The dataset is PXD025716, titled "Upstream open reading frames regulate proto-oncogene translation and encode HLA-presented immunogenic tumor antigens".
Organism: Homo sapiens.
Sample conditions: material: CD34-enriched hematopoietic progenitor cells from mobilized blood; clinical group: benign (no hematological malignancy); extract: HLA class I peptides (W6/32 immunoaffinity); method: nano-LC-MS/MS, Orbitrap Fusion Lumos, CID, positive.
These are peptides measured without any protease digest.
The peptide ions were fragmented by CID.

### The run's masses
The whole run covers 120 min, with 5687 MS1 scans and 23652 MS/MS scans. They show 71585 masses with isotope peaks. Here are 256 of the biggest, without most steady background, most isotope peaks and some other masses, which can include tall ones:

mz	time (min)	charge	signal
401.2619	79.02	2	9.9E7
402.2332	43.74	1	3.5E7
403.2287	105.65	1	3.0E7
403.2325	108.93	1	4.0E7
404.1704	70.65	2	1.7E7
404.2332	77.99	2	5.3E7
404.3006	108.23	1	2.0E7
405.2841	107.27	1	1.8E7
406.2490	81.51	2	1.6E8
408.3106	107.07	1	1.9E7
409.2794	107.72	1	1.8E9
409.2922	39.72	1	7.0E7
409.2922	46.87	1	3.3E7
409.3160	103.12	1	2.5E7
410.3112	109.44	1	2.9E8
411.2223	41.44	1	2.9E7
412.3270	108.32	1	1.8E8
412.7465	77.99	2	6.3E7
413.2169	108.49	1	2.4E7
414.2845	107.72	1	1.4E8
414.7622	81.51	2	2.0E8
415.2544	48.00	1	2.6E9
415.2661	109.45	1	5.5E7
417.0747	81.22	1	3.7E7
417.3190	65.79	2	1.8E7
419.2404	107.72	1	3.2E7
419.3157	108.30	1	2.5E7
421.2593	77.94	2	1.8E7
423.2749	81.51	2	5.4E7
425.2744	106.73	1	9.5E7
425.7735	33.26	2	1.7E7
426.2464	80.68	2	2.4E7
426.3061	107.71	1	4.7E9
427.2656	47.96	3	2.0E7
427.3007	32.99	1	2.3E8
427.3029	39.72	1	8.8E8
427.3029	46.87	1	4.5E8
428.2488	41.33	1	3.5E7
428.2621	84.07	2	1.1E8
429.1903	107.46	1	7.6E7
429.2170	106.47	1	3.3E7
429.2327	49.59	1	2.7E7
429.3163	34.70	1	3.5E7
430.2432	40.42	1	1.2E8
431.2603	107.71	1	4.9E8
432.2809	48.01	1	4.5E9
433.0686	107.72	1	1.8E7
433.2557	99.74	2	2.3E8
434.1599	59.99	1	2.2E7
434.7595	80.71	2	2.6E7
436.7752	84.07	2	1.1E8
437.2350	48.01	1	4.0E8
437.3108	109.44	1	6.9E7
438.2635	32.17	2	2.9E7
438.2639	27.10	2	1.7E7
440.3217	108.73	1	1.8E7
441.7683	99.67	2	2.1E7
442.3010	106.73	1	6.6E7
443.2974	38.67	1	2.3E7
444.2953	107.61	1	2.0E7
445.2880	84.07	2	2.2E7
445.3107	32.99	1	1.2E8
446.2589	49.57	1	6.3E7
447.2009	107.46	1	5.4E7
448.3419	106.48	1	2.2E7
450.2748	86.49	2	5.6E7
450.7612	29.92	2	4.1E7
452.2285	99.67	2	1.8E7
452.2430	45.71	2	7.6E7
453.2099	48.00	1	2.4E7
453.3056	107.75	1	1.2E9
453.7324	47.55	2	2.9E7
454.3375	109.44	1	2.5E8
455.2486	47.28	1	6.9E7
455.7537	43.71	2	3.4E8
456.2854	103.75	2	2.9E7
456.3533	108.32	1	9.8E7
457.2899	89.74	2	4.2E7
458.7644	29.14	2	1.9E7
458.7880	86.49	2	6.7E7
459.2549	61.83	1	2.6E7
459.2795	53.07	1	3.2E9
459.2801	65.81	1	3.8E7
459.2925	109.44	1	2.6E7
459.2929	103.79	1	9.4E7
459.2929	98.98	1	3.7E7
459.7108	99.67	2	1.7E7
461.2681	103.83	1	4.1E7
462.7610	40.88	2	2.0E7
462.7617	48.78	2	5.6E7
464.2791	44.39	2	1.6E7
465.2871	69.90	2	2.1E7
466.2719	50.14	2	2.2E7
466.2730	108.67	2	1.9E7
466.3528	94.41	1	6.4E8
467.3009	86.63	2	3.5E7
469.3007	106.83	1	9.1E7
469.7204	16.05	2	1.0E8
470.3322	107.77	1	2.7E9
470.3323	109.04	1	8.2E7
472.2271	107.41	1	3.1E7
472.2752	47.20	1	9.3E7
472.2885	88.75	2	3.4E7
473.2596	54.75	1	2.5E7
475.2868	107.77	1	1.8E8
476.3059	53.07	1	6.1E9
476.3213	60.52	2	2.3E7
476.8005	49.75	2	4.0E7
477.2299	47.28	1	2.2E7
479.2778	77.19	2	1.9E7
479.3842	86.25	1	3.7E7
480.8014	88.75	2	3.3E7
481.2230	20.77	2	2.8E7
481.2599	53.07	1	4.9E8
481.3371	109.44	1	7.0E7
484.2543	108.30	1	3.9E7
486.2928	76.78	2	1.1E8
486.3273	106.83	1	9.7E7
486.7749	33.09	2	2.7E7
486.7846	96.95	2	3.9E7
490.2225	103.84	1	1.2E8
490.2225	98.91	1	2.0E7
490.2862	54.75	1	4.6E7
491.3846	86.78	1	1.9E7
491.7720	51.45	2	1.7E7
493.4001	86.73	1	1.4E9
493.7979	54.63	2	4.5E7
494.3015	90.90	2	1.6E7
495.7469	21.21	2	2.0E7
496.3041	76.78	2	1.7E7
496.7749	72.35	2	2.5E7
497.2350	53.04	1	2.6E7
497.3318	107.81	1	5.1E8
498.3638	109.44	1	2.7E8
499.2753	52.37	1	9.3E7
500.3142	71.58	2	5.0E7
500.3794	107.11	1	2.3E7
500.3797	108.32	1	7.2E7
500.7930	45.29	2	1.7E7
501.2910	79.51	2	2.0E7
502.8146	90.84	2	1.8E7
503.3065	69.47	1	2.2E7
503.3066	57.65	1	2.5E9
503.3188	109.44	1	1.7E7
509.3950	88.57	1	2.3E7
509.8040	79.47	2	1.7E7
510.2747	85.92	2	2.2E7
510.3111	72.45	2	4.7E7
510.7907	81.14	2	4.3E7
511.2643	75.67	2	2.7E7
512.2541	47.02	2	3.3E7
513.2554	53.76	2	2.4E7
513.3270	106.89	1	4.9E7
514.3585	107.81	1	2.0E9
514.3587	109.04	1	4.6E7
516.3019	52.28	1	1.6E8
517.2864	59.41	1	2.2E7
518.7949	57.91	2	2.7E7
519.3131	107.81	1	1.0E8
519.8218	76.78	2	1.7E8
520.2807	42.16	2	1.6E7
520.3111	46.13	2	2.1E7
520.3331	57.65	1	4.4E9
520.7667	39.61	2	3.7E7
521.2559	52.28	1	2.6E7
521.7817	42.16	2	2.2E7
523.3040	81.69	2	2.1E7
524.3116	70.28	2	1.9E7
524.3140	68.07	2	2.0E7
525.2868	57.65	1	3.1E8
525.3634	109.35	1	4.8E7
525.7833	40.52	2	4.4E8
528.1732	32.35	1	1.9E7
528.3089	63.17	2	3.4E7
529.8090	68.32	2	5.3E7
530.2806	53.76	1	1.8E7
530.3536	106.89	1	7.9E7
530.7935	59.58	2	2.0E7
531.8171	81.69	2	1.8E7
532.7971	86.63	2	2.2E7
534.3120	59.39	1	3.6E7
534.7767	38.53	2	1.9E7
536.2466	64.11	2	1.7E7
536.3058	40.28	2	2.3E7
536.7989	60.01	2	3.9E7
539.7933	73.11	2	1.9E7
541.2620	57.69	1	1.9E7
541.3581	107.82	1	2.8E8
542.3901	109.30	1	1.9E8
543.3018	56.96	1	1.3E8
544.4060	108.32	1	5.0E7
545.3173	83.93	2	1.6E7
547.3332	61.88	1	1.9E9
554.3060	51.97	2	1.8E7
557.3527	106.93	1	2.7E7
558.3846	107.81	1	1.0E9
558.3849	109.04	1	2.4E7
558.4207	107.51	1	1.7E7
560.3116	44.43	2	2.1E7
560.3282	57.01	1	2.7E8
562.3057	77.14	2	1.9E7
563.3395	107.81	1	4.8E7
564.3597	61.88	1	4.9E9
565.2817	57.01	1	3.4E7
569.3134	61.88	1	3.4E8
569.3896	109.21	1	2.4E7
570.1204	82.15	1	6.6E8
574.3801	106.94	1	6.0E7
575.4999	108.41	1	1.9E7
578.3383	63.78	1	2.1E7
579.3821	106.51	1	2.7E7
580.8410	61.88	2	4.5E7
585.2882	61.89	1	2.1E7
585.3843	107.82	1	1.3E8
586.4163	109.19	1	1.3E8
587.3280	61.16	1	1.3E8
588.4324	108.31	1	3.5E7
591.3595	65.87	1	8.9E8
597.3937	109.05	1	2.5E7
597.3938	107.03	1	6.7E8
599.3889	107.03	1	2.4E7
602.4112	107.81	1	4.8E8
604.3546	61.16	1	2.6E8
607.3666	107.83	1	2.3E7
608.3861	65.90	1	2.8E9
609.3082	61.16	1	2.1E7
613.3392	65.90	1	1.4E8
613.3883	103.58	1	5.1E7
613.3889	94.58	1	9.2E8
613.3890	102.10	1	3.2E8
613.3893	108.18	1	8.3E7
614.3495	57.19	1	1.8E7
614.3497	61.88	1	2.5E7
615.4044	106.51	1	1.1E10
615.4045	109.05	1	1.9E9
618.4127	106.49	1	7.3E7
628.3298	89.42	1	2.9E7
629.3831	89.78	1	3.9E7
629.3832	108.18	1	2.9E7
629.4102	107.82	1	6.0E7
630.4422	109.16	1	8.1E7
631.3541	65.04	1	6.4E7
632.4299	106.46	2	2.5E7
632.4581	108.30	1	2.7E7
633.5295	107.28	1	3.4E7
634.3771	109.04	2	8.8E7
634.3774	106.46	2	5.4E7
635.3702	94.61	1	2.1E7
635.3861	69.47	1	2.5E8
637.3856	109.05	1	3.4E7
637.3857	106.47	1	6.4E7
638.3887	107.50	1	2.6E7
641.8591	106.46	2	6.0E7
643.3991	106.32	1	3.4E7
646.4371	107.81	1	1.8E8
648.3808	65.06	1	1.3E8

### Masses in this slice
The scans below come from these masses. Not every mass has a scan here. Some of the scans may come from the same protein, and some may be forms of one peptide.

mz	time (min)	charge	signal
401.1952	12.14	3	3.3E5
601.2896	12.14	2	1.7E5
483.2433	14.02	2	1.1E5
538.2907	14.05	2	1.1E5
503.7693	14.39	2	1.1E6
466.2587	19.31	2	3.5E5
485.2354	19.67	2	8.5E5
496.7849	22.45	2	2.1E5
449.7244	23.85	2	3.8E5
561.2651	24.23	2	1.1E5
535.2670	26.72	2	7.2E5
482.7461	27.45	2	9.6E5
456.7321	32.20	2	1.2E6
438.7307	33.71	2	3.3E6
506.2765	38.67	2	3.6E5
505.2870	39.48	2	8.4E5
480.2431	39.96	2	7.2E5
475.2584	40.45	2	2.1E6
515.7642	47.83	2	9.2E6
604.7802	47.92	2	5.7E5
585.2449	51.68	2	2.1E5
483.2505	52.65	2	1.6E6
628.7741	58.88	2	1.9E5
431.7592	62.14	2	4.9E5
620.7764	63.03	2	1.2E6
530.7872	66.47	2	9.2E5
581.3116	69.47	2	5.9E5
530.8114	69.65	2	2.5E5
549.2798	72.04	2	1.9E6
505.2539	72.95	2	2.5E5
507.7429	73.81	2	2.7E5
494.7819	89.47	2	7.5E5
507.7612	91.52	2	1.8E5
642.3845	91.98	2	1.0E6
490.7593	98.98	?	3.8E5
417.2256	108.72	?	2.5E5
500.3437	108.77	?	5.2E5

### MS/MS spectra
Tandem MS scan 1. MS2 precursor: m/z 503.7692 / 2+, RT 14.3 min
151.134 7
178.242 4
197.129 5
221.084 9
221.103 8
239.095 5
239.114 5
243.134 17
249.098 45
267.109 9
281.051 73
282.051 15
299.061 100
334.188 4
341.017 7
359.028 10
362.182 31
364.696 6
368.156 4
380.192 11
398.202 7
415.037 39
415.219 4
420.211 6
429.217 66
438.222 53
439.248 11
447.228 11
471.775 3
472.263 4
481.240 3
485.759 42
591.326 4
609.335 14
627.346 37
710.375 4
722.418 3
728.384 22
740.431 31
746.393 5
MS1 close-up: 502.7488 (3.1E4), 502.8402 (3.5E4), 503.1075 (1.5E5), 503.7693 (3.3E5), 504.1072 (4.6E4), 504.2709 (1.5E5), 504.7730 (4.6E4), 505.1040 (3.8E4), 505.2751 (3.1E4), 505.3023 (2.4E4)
Top hit: EHIKTHEL (prob. 0.99)
From: Tyrosine-protein kinase CSK (CSK, P41240)
Assigned peaks: 398.20 is y3, 627.35 is y5, 740.43 is y6, 439.25 is y7²⁺, 267.11 is b2, 380.19 is b3, 609.34 is b5, 746.39 is b6, 438.22 is b7²⁺, 243.13 is y2-H2O, 481.24 is y4-H2O, 722.42 is y6-H2O, 249.10 is b2-H2O, 362.18 is b3-H2O, 591.33 is b5-H2O, 728.38 is b6-H2O, 364.70 is b6-H2O²⁺, 429.22 is b7-H2O²⁺, 239.11 is a2, 368.16 is int(THE)

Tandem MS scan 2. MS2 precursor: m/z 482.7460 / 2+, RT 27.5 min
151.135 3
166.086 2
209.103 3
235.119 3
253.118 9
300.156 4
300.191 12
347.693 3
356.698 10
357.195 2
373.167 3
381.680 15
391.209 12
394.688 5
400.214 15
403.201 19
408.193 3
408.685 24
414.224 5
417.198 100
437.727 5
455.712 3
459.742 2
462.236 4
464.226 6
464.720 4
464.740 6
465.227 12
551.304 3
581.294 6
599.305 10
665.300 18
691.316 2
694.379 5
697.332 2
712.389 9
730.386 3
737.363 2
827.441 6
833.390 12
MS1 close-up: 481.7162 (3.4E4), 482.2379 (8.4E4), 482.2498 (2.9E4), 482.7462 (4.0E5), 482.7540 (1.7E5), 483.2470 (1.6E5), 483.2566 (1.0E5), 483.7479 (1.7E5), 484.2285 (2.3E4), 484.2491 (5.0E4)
Top hit: GHLENNPAL (prob. 0.90)
From: Putative ribosomal protein uL10-like (RPLP0P6, Q8NHW5) (or a close relative)
Assigned peaks: 300.19 is y3, 665.30 is b6, 381.68 is b7²⁺, 833.39 is b8, 417.20 is b8²⁺, 373.17 is b7-NH3²⁺, 408.19 is b8-H2O²⁺, 408.69 is b8-NH3²⁺
Apparently also in the isolation window: HPVQHISF (2+), giving 166.09 is y1, 235.12 is b2, 253.12 is y2, 599.31 is b5, 712.39 is b6, 730.39 is y6, 827.44 is y7

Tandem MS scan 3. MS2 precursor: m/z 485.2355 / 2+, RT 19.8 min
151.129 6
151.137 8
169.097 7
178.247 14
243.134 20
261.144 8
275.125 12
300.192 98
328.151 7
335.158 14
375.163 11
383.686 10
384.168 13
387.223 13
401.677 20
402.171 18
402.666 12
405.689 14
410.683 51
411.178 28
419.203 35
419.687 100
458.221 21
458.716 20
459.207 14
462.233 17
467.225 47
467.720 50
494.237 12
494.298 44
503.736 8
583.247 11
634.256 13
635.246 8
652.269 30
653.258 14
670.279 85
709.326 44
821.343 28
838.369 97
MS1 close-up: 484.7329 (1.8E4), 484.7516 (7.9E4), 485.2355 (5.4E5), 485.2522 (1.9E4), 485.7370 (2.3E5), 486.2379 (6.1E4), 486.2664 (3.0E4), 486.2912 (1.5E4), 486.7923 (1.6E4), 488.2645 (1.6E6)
Top hit: QHETSSPAL (prob. 0.99)
From: Endoplasmic reticulum aminopeptidase 2 (ERAP2, Q6P179)
Assigned peaks: 300.19 is y3, 387.22 is y4, 583.25 is b5, 670.28 is b6, 384.17 is b7²⁺, 838.37 is b8, 419.69 is b8²⁺, 652.27 is b6-H2O, 653.26 is b6-NH3, 375.16 is b7-H2O²⁺, 821.34 is b8-NH3, 410.68 is b8-H2O²⁺, 411.18 is b8-NH3²⁺, 169.10 is int(PA)

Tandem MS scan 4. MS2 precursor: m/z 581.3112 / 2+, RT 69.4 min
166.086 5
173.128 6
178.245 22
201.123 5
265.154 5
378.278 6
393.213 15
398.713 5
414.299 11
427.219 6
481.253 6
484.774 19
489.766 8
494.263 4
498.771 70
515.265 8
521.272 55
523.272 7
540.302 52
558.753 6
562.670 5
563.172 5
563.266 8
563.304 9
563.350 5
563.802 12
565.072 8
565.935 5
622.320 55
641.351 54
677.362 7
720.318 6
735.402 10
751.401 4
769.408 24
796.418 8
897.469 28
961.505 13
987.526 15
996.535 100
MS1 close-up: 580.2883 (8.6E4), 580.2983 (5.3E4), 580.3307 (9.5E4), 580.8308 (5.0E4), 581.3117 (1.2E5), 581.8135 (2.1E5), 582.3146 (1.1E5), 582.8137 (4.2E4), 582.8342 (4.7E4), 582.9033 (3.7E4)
Top hit: TVPELTQQVF (prob. 0.99)
From: Tubulin beta chain (TUBB, P07437)
Assigned peaks: 166.09 is y1, 265.15 is y2, 393.21 is y3, 521.27 is y4, 622.32 is y5, 735.40 is y6, 961.51 is y8, 201.12 is b2, 427.22 is b4, 540.30 is b5, 641.35 is b6, 769.41 is b7, 897.47 is b8, 996.54 is b9, 751.40 is b7-H2O, 173.13 is a2

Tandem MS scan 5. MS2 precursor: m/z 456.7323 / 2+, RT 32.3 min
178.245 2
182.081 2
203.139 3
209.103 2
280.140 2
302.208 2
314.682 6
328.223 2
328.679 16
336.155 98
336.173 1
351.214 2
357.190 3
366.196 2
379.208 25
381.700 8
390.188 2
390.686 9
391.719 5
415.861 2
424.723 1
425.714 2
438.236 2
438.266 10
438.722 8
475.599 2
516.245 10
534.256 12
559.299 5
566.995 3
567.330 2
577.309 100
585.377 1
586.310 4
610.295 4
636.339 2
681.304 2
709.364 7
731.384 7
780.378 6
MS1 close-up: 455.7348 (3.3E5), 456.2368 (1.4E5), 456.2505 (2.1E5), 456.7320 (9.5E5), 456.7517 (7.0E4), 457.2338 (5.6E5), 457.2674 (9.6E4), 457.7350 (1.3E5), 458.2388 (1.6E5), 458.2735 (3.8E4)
Top hit: HAAVPTPGY (prob. 0.99)
From: Guanylate-binding protein 4 (GBP4, Q96PP9)
Assigned peaks: 182.08 is y1, 336.16 is y3, 534.26 is y5, 209.10 is b2, 280.14 is b3, 379.21 is b4, 577.31 is b6, 731.38 is b8, 366.20 is b8²⁺, 516.25 is y5-H2O, 559.30 is b6-H2O, 328.68 is b7-H2O²⁺, 357.19 is b8-H2O²⁺, 351.21 is a4

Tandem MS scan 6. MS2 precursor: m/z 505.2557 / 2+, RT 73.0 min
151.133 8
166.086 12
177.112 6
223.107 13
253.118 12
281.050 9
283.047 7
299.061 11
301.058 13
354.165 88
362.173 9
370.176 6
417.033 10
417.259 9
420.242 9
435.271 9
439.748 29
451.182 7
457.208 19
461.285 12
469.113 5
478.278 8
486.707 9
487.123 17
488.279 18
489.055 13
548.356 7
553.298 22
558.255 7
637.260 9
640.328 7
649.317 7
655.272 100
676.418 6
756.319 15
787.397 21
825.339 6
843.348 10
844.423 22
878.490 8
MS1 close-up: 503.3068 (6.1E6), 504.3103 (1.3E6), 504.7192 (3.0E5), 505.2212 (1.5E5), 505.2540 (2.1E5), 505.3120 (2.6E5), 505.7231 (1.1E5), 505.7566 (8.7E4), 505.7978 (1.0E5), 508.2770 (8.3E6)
Top hit: LPVNESFGF (prob. 0.90)
From: Elongation factor 2 (EEF2, P13639)
Assigned peaks: 166.09 is y1, 223.11 is y2, 370.18 is y3, 457.21 is y4, 553.30 is b5, 640.33 is b6, 787.40 is b7, 844.42 is b8
Apparently also in the isolation window: GLYGAIFRL (2+), giving 435.27 is y3, 548.36 is y4, 676.42 is y6, 878.49 is b8

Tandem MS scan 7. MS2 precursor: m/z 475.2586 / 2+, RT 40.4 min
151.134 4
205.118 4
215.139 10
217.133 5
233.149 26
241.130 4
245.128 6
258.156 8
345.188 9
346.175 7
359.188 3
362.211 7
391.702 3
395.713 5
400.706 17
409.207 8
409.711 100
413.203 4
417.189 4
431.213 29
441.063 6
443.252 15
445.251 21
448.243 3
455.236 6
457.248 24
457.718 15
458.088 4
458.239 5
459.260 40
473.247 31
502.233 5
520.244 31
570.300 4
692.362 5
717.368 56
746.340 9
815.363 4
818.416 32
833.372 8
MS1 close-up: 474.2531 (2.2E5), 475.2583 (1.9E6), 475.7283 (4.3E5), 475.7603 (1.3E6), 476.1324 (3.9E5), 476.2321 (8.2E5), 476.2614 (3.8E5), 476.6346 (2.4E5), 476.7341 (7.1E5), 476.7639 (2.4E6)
Top hit: TRSQPFTL (prob. 0.99)
From: Midasin (MDN1, Q9NU22)
Assigned peaks: 233.15 is y2, 692.36 is y6, 258.16 is b2, 345.19 is b3, 473.25 is b4, 570.30 is b5, 717.37 is b6, 359.19 is b6²⁺, 818.42 is b7, 409.71 is b7²⁺, 215.14 is y2-H2O, 362.21 is y3-H2O, 459.26 is y4-H2O, 241.13 is b2-NH3, 455.24 is b4-H2O, 400.71 is b7-H2O²⁺, 445.25 is a4, 217.13 is int(PF-CO), 245.13 is int(PF), 346.18 is int(PFT)
Apparently also in the isolation window: M(ox)LTGTPESV (2+), giving 205.12 is y2, 431.21 is y4, 520.24 is b5, 746.34 is b7, 833.37 is b8

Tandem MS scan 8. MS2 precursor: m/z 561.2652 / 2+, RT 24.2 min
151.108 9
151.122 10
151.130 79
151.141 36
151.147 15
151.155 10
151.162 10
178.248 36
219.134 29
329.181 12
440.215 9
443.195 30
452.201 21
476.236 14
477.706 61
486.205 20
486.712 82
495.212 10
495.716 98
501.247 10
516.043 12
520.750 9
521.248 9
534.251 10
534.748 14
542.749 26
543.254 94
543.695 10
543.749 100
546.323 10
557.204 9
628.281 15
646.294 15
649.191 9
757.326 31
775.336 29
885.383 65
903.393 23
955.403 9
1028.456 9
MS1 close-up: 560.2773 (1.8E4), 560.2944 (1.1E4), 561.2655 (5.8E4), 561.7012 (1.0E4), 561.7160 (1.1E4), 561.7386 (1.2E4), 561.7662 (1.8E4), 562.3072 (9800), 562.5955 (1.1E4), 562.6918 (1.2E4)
Top hit: EHHELEQSL (prob. 0.99)
From: Oxysterol-binding protein-related protein 1 (OSBPL1A, Q9BXW6)
Assigned peaks: 219.13 is y2, 476.24 is y4, 646.29 is b5, 775.34 is b6, 903.39 is b7, 452.20 is b7²⁺, 495.72 is b8²⁺, 329.18 is y3-H2O, 628.28 is b5-H2O, 757.33 is b6-H2O, 885.38 is b7-H2O, 443.20 is b7-H2O²⁺, 486.71 is b8-H2O²⁺

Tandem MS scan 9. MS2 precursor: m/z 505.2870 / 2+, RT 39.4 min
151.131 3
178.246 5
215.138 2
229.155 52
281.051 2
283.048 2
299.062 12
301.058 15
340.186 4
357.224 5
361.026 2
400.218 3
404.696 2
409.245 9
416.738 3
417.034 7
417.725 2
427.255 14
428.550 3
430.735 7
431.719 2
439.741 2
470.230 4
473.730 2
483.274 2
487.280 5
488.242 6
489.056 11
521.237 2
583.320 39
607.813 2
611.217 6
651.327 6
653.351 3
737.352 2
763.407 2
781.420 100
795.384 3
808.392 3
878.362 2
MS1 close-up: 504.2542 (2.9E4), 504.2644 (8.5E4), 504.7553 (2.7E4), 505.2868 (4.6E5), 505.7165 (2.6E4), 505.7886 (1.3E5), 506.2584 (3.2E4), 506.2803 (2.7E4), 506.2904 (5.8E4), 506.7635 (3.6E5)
Top hit: RLSPEPTPL (prob. 0.99)
From: Eukaryotic translation initiation factor 4 gamma 1 (EIF4G1, Q04637)
Assigned peaks: 229.16 is y2, 427.26 is y4, 653.35 is y6, 357.22 is b3, 583.32 is b5, 781.42 is b7, 439.74 is b8²⁺, 409.25 is y4-H2O, 763.41 is b7-H2O, 430.74 is b8-H2O²⁺

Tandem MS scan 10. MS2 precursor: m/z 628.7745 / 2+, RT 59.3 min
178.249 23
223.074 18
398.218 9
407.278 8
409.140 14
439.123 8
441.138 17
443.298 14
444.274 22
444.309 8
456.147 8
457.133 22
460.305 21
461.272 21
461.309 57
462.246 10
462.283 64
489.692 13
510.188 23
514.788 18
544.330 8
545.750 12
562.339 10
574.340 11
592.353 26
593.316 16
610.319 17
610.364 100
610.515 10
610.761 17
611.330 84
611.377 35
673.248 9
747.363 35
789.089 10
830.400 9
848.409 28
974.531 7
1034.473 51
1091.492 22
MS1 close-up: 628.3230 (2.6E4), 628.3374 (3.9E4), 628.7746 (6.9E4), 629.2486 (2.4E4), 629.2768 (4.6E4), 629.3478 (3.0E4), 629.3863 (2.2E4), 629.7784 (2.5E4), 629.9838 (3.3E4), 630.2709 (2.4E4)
Top hit: FLHWYTGEGM(ox) (prob. 0.99)
From: Tubulin beta chain (TUBB, P07437) (or a close relative)
Assigned peaks: 223.07 is y2, 409.14 is y4, 510.19 is y5, 673.25 is y6, 398.22 is b3, 747.36 is b5, 848.41 is b6, 1034.47 is b8, 1091.49 is b9, 489.69 is y8-H2O²⁺, 830.40 is b6-H2O

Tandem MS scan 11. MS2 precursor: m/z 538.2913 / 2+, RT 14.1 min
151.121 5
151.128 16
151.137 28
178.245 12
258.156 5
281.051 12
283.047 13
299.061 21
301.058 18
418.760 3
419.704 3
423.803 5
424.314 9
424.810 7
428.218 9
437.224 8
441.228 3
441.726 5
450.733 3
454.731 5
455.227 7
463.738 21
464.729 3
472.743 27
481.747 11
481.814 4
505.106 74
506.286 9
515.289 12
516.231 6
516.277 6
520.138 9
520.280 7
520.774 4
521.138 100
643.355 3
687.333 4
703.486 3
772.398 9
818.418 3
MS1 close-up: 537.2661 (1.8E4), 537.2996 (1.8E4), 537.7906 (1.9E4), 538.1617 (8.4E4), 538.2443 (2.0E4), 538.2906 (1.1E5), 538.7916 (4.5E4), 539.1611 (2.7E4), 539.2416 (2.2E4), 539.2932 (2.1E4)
Top hit: TRKEQETAL (prob. 0.99)
From: Integrator complex subunit 11 (INTS11, Q5TA45)
Assigned peaks: 818.42 is y7, 258.16 is b2, 515.29 is b4, 643.36 is b5, 772.40 is b6, 437.22 is b7²⁺, 472.74 is b8²⁺, 428.22 is b7-H2O²⁺, 463.74 is b8-H2O²⁺

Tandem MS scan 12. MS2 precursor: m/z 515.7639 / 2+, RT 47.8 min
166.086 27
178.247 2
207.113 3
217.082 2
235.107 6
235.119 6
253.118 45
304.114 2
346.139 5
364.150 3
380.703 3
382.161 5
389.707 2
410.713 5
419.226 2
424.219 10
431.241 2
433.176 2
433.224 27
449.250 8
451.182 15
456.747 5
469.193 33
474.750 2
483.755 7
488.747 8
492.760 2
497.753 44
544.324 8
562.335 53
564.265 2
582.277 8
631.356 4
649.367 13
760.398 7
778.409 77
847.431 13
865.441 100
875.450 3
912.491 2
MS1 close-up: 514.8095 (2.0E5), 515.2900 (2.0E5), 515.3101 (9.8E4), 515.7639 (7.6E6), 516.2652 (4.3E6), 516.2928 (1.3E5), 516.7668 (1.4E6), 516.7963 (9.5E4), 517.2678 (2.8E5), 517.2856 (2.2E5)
Top hit: HPTIISESF (prob. 0.99)
From: T-complex protein 1 subunit delta (CCT4, P50991)
Assigned peaks: 166.09 is y1, 253.12 is y2, 382.16 is y3, 469.19 is y4, 582.28 is y5, 235.12 is b2, 449.25 is b4, 562.34 is b5, 649.37 is b6, 778.41 is b7, 389.71 is b7²⁺, 865.44 is b8, 433.22 is b8²⁺, 235.11 is y2-H2O, 364.15 is y3-H2O, 451.18 is y4-H2O, 564.27 is y5-H2O, 875.45 is y8-H2O, 431.24 is b4-H2O, 544.32 is b5-H2O, 631.36 is b6-H2O, 760.40 is b7-H2O, 380.70 is b7-H2O²⁺, 847.43 is b8-H2O, 424.22 is b8-H2O²⁺, 217.08 is int(SE), 304.11 is int(SES)

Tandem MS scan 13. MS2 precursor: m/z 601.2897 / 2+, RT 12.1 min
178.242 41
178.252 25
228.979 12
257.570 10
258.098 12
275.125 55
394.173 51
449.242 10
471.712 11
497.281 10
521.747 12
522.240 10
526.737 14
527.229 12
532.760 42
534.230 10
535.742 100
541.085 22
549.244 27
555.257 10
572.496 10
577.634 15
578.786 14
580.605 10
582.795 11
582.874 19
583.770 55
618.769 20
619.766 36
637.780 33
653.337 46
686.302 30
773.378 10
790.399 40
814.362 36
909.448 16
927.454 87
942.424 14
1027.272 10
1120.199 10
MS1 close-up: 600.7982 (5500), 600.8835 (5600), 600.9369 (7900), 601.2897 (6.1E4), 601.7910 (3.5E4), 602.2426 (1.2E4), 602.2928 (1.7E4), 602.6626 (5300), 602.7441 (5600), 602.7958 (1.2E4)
Top hit: HHHHHQQQL (prob. 0.99)
From: Poly [ADP-ribose] polymerase tankyrase-1 (TNKS, O95271)
Assigned peaks: 653.34 is y5, 790.40 is y6, 927.45 is y7, 532.76 is y8²⁺, 275.13 is b2, 549.24 is b4, 686.30 is b5, 814.36 is b6, 942.42 is b7, 471.71 is b7²⁺, 535.74 is b8²⁺, 394.17 is b3-H2O, 526.74 is b8-H2O²⁺, 527.23 is b8-NH3²⁺, 522.24 is int(HQQQ)

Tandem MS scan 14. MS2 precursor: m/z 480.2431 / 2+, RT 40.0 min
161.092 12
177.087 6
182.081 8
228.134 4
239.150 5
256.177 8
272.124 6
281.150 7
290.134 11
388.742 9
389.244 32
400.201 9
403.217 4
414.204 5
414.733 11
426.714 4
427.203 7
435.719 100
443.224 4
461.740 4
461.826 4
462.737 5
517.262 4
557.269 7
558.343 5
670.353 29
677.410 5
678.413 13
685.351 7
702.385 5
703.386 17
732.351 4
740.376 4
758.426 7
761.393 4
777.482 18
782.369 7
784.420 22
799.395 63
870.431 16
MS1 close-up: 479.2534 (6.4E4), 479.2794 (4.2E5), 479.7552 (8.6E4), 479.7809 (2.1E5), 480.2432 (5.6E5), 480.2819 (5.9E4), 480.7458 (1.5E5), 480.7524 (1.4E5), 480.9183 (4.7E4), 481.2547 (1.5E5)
Top hit: NLSQNLEAA (prob. 0.99)
From: Eukaryotic translation initiation factor 4 gamma 1 (EIF4G1, Q04637)
Assigned peaks: 161.09 is y2, 290.13 is y3, 403.22 is y4, 517.26 is y5, 732.35 is y7, 228.13 is b2, 443.22 is b4, 557.27 is b5, 670.35 is b6, 799.40 is b7, 870.43 is b8, 272.12 is y3-H2O, 782.37 is b7-NH3

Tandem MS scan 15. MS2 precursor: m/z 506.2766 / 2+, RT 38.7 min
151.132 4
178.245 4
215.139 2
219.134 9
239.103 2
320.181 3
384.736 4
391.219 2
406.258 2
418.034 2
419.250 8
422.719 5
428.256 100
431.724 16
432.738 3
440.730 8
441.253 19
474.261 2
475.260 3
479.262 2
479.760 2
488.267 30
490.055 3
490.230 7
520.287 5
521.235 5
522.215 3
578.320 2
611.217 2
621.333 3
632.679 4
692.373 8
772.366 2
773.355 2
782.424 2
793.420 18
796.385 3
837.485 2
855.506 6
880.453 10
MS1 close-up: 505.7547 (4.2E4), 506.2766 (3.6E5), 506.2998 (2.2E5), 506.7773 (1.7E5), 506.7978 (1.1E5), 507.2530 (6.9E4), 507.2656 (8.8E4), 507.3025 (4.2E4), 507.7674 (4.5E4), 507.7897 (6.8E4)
Top hit: SRLYTATSL (prob. 0.99)
From: Monoacylglycerol lipase ABHD2 (ABHD2, P08910)
Assigned peaks: 219.13 is y2, 320.18 is y3, 391.22 is y4, 520.29 is b4, 621.33 is b5, 692.37 is b6, 793.42 is b7, 880.45 is b8, 440.73 is b8²⁺, 431.72 is b8-H2O²⁺

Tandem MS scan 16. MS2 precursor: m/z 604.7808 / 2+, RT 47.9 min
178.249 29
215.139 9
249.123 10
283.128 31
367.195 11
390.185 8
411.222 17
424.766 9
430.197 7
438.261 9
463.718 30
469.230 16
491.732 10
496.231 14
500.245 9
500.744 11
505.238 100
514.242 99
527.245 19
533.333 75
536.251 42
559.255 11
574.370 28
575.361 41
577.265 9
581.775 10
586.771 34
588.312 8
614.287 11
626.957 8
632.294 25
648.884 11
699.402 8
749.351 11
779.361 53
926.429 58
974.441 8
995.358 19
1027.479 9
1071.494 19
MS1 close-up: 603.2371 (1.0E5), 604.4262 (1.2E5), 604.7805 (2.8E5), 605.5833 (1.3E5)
Top hit: HPPHYFFTY (prob. 0.99)
From: F-box only protein 3 (FBXO3, Q9UK99)
Assigned peaks: 283.13 is y2, 430.20 is y3, 577.27 is y4, 974.44 is y7, 1071.49 is y8, 536.25 is y8²⁺, 469.23 is b4, 632.29 is b5, 779.36 is b6, 390.19 is b6²⁺, 926.43 is b7, 463.72 is b7²⁺, 1027.48 is b8, 514.24 is b8²⁺, 559.26 is y4-H2O, 527.25 is y8-H2O²⁺, 614.29 is b5-H2O, 505.24 is b8-H2O²⁺, 249.12 is int(FT)

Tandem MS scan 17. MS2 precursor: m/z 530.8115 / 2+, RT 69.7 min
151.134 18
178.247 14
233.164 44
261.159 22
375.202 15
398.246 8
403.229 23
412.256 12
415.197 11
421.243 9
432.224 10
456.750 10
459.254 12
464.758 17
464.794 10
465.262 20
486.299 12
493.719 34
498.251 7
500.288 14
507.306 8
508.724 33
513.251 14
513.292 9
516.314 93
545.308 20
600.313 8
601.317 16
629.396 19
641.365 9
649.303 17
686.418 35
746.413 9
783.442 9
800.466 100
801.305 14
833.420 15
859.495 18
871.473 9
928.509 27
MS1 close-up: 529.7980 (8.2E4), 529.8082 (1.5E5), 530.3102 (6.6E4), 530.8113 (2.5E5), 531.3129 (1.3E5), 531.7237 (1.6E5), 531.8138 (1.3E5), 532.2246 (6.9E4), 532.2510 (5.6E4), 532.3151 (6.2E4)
Top hit: FLNGIIDRI (prob. 0.99)
From: tRNA (guanosine(18)-2'-O)-methyltransferase TARBP1 (TARBP1, Q13395)
Assigned peaks: 403.23 is y3, 516.31 is y4, 629.40 is y5, 686.42 is y6, 800.47 is y7, 261.16 is b2, 375.20 is b3, 432.22 is b4, 545.31 is b5, 465.26 is b8²⁺, 783.44 is y7-NH3, 415.20 is b4-NH3, 641.37 is b6-NH3, 456.75 is b8-NH3²⁺, 233.16 is a2

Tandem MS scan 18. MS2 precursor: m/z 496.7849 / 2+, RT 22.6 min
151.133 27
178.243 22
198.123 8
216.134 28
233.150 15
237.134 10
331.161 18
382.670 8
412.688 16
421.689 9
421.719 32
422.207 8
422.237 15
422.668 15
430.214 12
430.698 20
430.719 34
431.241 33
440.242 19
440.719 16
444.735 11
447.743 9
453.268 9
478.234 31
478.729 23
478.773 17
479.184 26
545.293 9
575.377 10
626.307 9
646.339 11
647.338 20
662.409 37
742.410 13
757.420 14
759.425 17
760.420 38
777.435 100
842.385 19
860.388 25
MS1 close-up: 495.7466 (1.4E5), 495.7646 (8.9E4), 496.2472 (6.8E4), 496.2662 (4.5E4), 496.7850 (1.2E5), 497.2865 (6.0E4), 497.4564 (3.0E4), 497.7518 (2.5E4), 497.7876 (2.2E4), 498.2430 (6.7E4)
Top hit: SKDSTKLTL (prob. 0.99)
From: Nipped-B-like protein (NIPBL, Q6KC79)
Assigned peaks: 233.15 is y2, 575.38 is y5, 662.41 is y6, 777.44 is y7, 453.27 is y8²⁺, 216.13 is b2, 331.16 is b3, 647.34 is b6, 760.42 is b7, 431.24 is b8²⁺, 759.43 is y7-H2O, 198.12 is b2-H2O, 742.41 is b7-H2O

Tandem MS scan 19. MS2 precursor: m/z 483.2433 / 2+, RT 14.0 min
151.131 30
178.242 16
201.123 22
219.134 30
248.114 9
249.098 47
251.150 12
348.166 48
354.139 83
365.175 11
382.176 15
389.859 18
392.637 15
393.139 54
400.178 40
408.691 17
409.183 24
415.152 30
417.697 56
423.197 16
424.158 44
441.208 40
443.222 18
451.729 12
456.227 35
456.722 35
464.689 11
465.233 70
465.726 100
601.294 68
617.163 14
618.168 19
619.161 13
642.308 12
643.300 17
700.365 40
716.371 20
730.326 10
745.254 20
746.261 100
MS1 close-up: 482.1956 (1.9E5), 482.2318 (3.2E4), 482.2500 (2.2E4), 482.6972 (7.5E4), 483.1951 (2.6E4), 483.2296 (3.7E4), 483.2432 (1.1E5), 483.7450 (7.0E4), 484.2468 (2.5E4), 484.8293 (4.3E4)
Top hit: QHVGTHSSL (prob. 0.99)
From: Alpha-1,3-mannosyl-glycoprotein 4-beta-N-acetylglucosaminyltransferase B (MGAT4B, Q9UQ53)
Assigned peaks: 219.13 is y2, 443.22 is y4, 601.29 is y6, 700.37 is y7, 417.70 is b8²⁺, 201.12 is y2-H2O, 248.11 is b2-H2O, 249.10 is b2-NH3, 348.17 is b3-NH3, 642.31 is b6-H2O, 643.30 is b6-NH3, 730.33 is b7-NH3, 365.18 is b7-H2O²⁺, 408.69 is b8-H2O²⁺, 409.18 is b8-NH3²⁺

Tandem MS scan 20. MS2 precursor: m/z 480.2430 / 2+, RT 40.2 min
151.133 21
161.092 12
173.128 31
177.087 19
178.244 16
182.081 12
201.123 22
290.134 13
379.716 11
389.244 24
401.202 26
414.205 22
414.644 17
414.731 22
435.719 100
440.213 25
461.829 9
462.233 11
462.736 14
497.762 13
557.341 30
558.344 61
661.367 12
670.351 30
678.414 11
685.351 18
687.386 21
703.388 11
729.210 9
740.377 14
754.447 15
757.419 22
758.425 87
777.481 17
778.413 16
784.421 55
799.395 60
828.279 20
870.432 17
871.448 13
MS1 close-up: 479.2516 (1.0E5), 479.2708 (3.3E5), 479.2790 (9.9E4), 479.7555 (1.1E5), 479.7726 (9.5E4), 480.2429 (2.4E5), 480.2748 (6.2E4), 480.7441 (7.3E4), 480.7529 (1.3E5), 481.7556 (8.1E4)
The same precursor as scan 14 and at about the same time. Shared peaks include scan 14's b6, b7, b8, y2 and y3.
Top hit: NLSQNLEAA (prob. 0.85); or ANKQDLEAA (prob. 0.05)
From: Eukaryotic translation initiation factor 4 gamma 1 (EIF4G1, Q04637)
Assigned peaks (top candidate): 161.09 is y2, 290.13 is y3, 670.35 is b6, 799.40 is b7, 870.43 is b8

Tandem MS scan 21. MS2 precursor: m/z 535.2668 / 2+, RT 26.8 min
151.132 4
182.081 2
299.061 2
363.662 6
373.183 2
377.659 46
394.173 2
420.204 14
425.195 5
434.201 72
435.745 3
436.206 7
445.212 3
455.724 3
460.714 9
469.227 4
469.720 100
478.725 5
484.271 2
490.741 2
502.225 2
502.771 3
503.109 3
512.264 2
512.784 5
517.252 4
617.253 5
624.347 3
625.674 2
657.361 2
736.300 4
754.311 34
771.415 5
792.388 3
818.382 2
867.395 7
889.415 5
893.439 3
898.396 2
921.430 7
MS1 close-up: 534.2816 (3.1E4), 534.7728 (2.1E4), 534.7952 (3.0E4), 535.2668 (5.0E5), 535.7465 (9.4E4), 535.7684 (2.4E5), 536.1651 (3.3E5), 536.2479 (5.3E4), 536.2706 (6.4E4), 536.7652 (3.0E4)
Top hit: TRDEDHIAL (prob. 0.99)
From: SRSF protein kinase 1 (SRPK1, Q96SB4)
Assigned peaks: 373.18 is b3, 502.23 is b4, 617.25 is b5, 754.31 is b6, 377.66 is b6²⁺, 867.40 is b7, 434.20 is b7²⁺, 469.72 is b8²⁺, 736.30 is b6-H2O, 425.20 is b7-H2O²⁺, 460.71 is b8-H2O²⁺

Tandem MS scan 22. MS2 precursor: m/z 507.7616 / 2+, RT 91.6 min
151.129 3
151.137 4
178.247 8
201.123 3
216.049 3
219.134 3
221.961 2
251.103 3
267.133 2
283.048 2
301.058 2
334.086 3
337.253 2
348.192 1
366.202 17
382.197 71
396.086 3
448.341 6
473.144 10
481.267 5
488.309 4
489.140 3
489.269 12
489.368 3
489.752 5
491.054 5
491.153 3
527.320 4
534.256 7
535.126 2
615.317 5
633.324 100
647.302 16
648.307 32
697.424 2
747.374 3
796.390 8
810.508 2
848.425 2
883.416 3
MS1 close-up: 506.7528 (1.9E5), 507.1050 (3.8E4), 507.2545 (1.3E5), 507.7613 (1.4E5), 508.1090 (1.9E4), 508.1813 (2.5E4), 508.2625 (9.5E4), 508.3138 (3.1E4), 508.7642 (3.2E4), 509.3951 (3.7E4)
Top hit: SLFDAVYSL (prob. 0.99)
From: 5'-AMP-activated protein kinase subunit gamma-2 (PRKAG2, Q9UGJ0)
Assigned peaks: 219.13 is y2, 382.20 is y3, 481.27 is y4, 201.12 is b2, 348.19 is b3, 534.26 is b5, 633.32 is b6, 796.39 is b7, 883.42 is b8, 615.32 is b6-H2O, 251.10 is int(YS)

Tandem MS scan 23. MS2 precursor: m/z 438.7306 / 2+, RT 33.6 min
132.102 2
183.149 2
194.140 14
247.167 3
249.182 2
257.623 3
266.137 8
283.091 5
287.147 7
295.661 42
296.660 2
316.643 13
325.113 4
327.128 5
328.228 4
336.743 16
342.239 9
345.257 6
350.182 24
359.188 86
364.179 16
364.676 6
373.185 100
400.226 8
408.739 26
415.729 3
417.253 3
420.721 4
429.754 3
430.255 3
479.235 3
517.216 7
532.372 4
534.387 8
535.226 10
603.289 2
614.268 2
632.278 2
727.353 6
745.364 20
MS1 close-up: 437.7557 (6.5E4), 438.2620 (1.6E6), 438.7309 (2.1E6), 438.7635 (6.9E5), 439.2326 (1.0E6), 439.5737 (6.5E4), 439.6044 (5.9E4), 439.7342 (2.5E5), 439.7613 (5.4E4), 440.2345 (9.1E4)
Top hit: EHGPNPIL (prob. 0.85)
From: Histone deacetylase 7 (HDAC7, Q8WUI4)
Assigned peaks: 132.10 is y1, 342.24 is y3, 535.23 is b5, 632.28 is b6, 316.64 is b6²⁺, 745.36 is b7, 373.19 is b7²⁺, 517.22 is b5-H2O, 614.27 is b6-H2O, 727.35 is b7-H2O, 364.18 is b7-H2O²⁺

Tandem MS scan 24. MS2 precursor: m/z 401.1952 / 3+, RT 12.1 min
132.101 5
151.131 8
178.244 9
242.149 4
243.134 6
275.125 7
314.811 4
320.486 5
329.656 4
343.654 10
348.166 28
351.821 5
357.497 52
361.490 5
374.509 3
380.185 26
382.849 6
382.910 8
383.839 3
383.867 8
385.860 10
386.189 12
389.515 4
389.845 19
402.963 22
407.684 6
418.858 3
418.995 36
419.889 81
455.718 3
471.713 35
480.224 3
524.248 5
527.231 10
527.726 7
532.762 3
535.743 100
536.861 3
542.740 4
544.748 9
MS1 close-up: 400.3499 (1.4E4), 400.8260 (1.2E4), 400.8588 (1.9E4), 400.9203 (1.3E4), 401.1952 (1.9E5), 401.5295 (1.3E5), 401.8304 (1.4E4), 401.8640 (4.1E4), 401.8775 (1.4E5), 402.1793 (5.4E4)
The same neutral mass as scan 13, at another charge and at about the same time. The peaks in common include scan 13's b2, b7²⁺, b8²⁺ and y8²⁺.
Top hit: HHHHHQQQL (prob. 0.99)
From: Poly [ADP-ribose] polymerase tankyrase-1 (TNKS, O95271)
Assigned peaks: 132.10 is y1, 532.76 is y8²⁺, 275.13 is b2, 343.65 is b5²⁺, 407.68 is b6²⁺, 471.71 is b7²⁺, 535.74 is b8²⁺, 242.15 is y2-H2O, 243.13 is y2-NH3, 455.72 is y7-NH3²⁺, 524.25 is y8-NH3²⁺, 527.23 is b8-NH3²⁺

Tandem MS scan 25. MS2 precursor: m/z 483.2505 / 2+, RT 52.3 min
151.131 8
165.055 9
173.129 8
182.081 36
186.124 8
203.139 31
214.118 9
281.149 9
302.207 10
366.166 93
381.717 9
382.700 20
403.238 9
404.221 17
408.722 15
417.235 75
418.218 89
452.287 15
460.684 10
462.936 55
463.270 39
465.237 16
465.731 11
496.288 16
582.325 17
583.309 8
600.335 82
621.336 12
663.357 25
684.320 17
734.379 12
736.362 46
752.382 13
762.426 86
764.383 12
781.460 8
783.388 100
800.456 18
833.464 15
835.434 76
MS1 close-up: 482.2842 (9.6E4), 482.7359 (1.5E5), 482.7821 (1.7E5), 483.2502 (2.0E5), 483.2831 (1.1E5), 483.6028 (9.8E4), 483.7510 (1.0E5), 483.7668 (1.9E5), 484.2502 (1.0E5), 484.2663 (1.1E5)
Top hit: NVATTLPSY (prob. 0.90)
From: NEDD4 family-interacting protein 1 (NDFIP1, Q9BT67)
Assigned peaks: 182.08 is y1, 366.17 is y3, 752.38 is y7, 214.12 is b2, 600.34 is b6, 734.38 is y7-H2O, 582.33 is b6-H2O, 583.31 is b6-NH3, 186.12 is a2

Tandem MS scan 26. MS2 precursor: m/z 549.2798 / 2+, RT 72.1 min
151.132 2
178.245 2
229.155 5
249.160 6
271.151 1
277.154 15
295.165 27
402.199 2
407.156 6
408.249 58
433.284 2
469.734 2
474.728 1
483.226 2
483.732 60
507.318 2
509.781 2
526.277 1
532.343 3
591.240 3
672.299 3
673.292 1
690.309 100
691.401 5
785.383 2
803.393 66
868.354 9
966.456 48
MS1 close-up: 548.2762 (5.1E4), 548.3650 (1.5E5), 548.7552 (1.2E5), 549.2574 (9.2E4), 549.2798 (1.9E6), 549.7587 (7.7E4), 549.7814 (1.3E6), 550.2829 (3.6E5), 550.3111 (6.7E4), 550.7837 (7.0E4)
Top hit: YQDPSVLYI (prob. 0.95)
From: Histone deacetylase 7 (HDAC7, Q8WUI4)
Assigned peaks: 295.17 is y2, 408.25 is y3, 507.32 is y4, 691.40 is y6, 407.16 is b3, 591.24 is b5, 690.31 is b6, 803.39 is b7, 966.46 is b8, 277.15 is y2-H2O, 672.30 is b6-H2O, 785.38 is b7-H2O

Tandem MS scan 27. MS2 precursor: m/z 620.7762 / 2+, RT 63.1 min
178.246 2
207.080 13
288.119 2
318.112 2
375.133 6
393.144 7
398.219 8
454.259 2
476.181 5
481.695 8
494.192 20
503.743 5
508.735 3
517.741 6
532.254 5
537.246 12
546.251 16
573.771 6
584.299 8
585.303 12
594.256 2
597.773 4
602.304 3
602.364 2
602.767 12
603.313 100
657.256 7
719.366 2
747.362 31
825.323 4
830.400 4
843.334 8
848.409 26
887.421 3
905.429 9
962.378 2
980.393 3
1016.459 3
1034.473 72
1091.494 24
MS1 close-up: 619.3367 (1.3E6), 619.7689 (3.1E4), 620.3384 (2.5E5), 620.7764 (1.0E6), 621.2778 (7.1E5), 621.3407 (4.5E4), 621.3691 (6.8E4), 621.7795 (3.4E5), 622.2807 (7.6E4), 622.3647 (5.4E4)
Relative to scan 10, the neutral mass is about 16.00 Da lighter. Shared peaks include scan 10's b3, b5, b6, b8 and b9. Moved by the same mass: scan 10's y2 to 207.08, y4 to 393.14, y5 to 494.19, y6 to 657.26.
Top hit: FLHWYTGEGM (prob. 0.99)
From: Tubulin beta chain (TUBB, P07437) (or a close relative)
Assigned peaks: 207.08 is y2, 393.14 is y4, 494.19 is y5, 657.26 is y6, 843.33 is y7, 980.39 is y8, 398.22 is b3, 584.30 is b4, 747.36 is b5, 848.41 is b6, 905.43 is b7, 1034.47 is b8, 517.74 is b8²⁺, 1091.49 is b9, 546.25 is b9²⁺, 318.11 is y3-H2O, 375.13 is y4-H2O, 476.18 is y5-H2O, 825.32 is y7-H2O, 962.38 is y8-H2O, 481.70 is y8-H2O²⁺, 830.40 is b6-H2O, 887.42 is b7-H2O, 1016.46 is b8-H2O, 508.74 is b8-H2O²⁺, 537.25 is b9-H2O²⁺, 719.37 is a5, 288.12 is int(TGE)

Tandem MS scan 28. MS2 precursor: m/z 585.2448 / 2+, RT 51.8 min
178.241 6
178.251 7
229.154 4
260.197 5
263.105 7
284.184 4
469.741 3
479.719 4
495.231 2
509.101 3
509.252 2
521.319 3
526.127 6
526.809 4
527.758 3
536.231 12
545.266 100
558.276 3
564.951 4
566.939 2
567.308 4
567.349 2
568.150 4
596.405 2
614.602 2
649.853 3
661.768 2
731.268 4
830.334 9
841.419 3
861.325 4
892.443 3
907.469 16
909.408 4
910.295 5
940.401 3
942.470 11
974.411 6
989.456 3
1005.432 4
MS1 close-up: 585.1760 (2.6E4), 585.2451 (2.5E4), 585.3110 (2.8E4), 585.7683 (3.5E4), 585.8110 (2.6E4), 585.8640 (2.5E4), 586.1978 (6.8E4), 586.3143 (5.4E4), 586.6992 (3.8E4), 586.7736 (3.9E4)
Top hit: unidentified

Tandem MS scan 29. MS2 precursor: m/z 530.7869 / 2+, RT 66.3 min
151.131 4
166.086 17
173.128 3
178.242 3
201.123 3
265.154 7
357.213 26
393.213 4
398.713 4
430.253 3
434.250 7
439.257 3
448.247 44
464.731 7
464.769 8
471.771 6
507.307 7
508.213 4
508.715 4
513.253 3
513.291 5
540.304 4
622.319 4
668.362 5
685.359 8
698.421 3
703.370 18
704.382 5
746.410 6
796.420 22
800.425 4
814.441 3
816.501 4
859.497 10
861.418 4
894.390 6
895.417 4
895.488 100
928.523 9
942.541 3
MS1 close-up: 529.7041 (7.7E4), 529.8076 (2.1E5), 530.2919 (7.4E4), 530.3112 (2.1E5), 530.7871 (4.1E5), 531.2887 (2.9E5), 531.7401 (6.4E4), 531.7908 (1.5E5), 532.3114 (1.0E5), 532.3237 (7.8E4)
Relative to scan 4, this peptide measures about 101.05 Da lighter. The peaks in common include scan 4's y1, y2, y3 and y5. Shifted by that mass: scan 4's b5 to 439.26 (b4 here), b6 to 540.30 (b5 here), b7 to 668.36 (b6 here), b8 to 796.42 (b7 here), b9 to 895.49 (b8 here).
Top hit: VPELTQQVF (prob. 0.99)
From: Tubulin beta chain (TUBB, P07437)
Assigned peaks: 166.09 is y1, 265.15 is y2, 393.21 is y3, 622.32 is y5, 439.26 is b4, 540.30 is b5, 668.36 is b6, 796.42 is b7, 895.49 is b8

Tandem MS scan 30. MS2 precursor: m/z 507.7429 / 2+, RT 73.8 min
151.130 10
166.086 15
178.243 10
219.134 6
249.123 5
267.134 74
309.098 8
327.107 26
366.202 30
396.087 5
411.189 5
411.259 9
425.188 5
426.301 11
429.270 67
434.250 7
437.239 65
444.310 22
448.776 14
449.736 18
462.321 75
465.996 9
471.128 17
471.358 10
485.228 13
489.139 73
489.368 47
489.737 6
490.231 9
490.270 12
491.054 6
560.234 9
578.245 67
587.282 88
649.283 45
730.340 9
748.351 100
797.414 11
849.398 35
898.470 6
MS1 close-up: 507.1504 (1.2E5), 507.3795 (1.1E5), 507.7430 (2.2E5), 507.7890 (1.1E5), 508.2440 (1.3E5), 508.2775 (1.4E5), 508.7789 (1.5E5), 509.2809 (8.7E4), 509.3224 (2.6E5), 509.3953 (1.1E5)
Top hit: TFDDVAVTF (prob. 0.99)
From: Zinc finger protein 805 (ZNF805, Q5CZA5) (or a close relative)
Assigned peaks: 166.09 is y1, 267.13 is y2, 366.20 is y3, 437.24 is y4, 249.12 is b2, 578.25 is b5, 649.28 is b6, 748.35 is b7, 849.40 is b8, 560.23 is b5-H2O, 730.34 is b7-H2O
Apparently also in the isolation window: FQDPVPLTV (2+), giving 219.13 is y2, 429.27 is y4, 587.28 is b5, 797.41 is b7, 898.47 is b8

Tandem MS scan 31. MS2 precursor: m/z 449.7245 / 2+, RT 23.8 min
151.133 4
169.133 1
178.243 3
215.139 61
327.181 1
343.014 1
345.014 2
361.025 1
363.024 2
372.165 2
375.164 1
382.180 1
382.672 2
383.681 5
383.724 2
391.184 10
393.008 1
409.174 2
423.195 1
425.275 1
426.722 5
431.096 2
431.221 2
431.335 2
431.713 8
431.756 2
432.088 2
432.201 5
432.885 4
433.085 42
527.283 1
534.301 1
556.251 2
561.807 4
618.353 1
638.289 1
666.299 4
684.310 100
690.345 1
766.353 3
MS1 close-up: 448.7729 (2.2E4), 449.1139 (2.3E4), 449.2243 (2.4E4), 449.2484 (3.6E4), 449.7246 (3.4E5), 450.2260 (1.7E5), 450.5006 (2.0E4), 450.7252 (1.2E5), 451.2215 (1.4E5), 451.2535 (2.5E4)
Top hit: AHYPSQPV (prob. 0.99)
From: Ataxin-2-like protein (ATXN2L, Q8WWM7)
Assigned peaks: 215.14 is y2, 527.28 is y5, 690.35 is y6, 372.17 is b3, 556.25 is b5, 684.31 is b6, 391.18 is b7²⁺, 666.30 is b6-H2O, 382.18 is b7-H2O²⁺, 382.67 is b7-NH3²⁺

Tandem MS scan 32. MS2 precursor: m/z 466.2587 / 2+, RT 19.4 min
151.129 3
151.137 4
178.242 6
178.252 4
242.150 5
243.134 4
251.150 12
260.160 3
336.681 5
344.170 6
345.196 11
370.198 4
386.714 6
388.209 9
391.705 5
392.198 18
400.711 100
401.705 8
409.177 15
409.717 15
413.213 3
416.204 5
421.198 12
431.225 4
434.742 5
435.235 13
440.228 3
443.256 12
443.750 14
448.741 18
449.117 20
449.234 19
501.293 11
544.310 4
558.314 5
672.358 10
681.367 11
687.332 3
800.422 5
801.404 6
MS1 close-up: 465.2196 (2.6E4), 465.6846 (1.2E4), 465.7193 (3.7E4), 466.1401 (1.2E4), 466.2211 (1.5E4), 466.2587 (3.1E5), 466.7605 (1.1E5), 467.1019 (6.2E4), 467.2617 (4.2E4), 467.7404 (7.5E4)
Top hit: IHHLGNQL (prob. 0.99)
From: Transcription factor IIIB 90 kDa subunit (BRF1, Q92994)
Assigned peaks: 260.16 is y2, 431.23 is y4, 544.31 is y5, 681.37 is y6, 409.72 is y7²⁺, 251.15 is b2, 388.21 is b3, 501.29 is b4, 558.31 is b5, 672.36 is b6, 336.68 is b6²⁺, 800.42 is b7, 400.71 is b7²⁺, 242.15 is y2-H2O, 243.13 is y2-NH3, 413.21 is y4-H2O, 801.40 is y7-NH3, 370.20 is b3-H2O, 391.71 is b7-H2O²⁺, 392.20 is b7-NH3²⁺

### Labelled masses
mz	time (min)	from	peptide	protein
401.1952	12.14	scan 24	HHHHHQQQL	TNKS
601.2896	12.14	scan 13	HHHHHQQQL	TNKS
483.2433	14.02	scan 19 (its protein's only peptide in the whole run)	QHVGTHSSL	MGAT4B (rests on one peptide)
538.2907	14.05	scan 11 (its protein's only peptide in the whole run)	TRKEQETAL	INTS11 (rests on one peptide)
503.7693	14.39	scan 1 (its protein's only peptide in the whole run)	EHIKTHEL	CSK (rests on one peptide)
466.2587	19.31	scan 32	IHHLGNQL	BRF1
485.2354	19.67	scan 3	QHETSSPAL	ERAP2
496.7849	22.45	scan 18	SKDSTKLTL	NIPBL
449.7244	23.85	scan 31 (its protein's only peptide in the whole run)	AHYPSQPV	ATXN2L (rests on one peptide)
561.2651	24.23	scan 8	EHHELEQSL	OSBPL1A
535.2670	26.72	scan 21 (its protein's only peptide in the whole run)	TRDEDHIAL	SRPK1 (rests on one peptide)
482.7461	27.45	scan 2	GHLENNPAL	RPLP0P6 (or a close relative)
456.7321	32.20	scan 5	HAAVPTPGY	GBP4
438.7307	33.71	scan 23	EHGPNPIL	HDAC7
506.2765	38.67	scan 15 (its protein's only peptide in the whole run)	SRLYTATSL	ABHD2 (rests on one peptide)
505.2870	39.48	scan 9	RLSPEPTPL	EIF4G1
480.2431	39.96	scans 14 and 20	NLSQNLEAA	EIF4G1
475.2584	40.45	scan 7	TRSQPFTL	MDN1
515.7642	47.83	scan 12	HPTIISESF	CCT4
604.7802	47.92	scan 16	HPPHYFFTY	FBXO3
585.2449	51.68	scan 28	unknown	-
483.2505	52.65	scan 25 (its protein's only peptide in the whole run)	NVATTLPSY	NDFIP1 (rests on one peptide)
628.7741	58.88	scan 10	FLHWYTGEGM(ox)	TUBB (or a close relative)
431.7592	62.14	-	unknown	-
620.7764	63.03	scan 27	FLHWYTGEGM	TUBB (or a close relative)
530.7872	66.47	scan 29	VPELTQQVF	TUBB
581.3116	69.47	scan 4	TVPELTQQVF	TUBB
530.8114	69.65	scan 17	FLNGIIDRI	TARBP1
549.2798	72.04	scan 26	YQDPSVLYI	HDAC7
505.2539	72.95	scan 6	LPVNESFGF	EEF2
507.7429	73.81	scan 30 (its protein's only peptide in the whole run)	TFDDVAVTF	ZNF805 (or a close relative) (rests on one peptide)
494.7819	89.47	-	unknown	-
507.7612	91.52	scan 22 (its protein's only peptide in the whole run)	SLFDAVYSL	PRKAG2 (rests on one peptide)
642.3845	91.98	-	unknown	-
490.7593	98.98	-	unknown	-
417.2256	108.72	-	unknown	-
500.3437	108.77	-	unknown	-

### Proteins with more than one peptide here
- Scans 4, 10, 27 and 29: 3 peptides of Tubulin beta chain (TUBB, P07437). These scans cover residues 285-294 and 394-403 of its 444 residues. 1 of the peptides could also come from a close relative.
- Scans 9, 14 and 20: 2 peptides of Eukaryotic translation initiation factor 4 gamma 1 (EIF4G1, Q04637). These scans cover residues 312-320 and 494-502 of its 1599 residues.
- Scans 23 and 26: 2 peptides of Histone deacetylase 7 (HDAC7, Q8WUI4). These scans cover residues 216-223 and 719-727 of its 952 residues.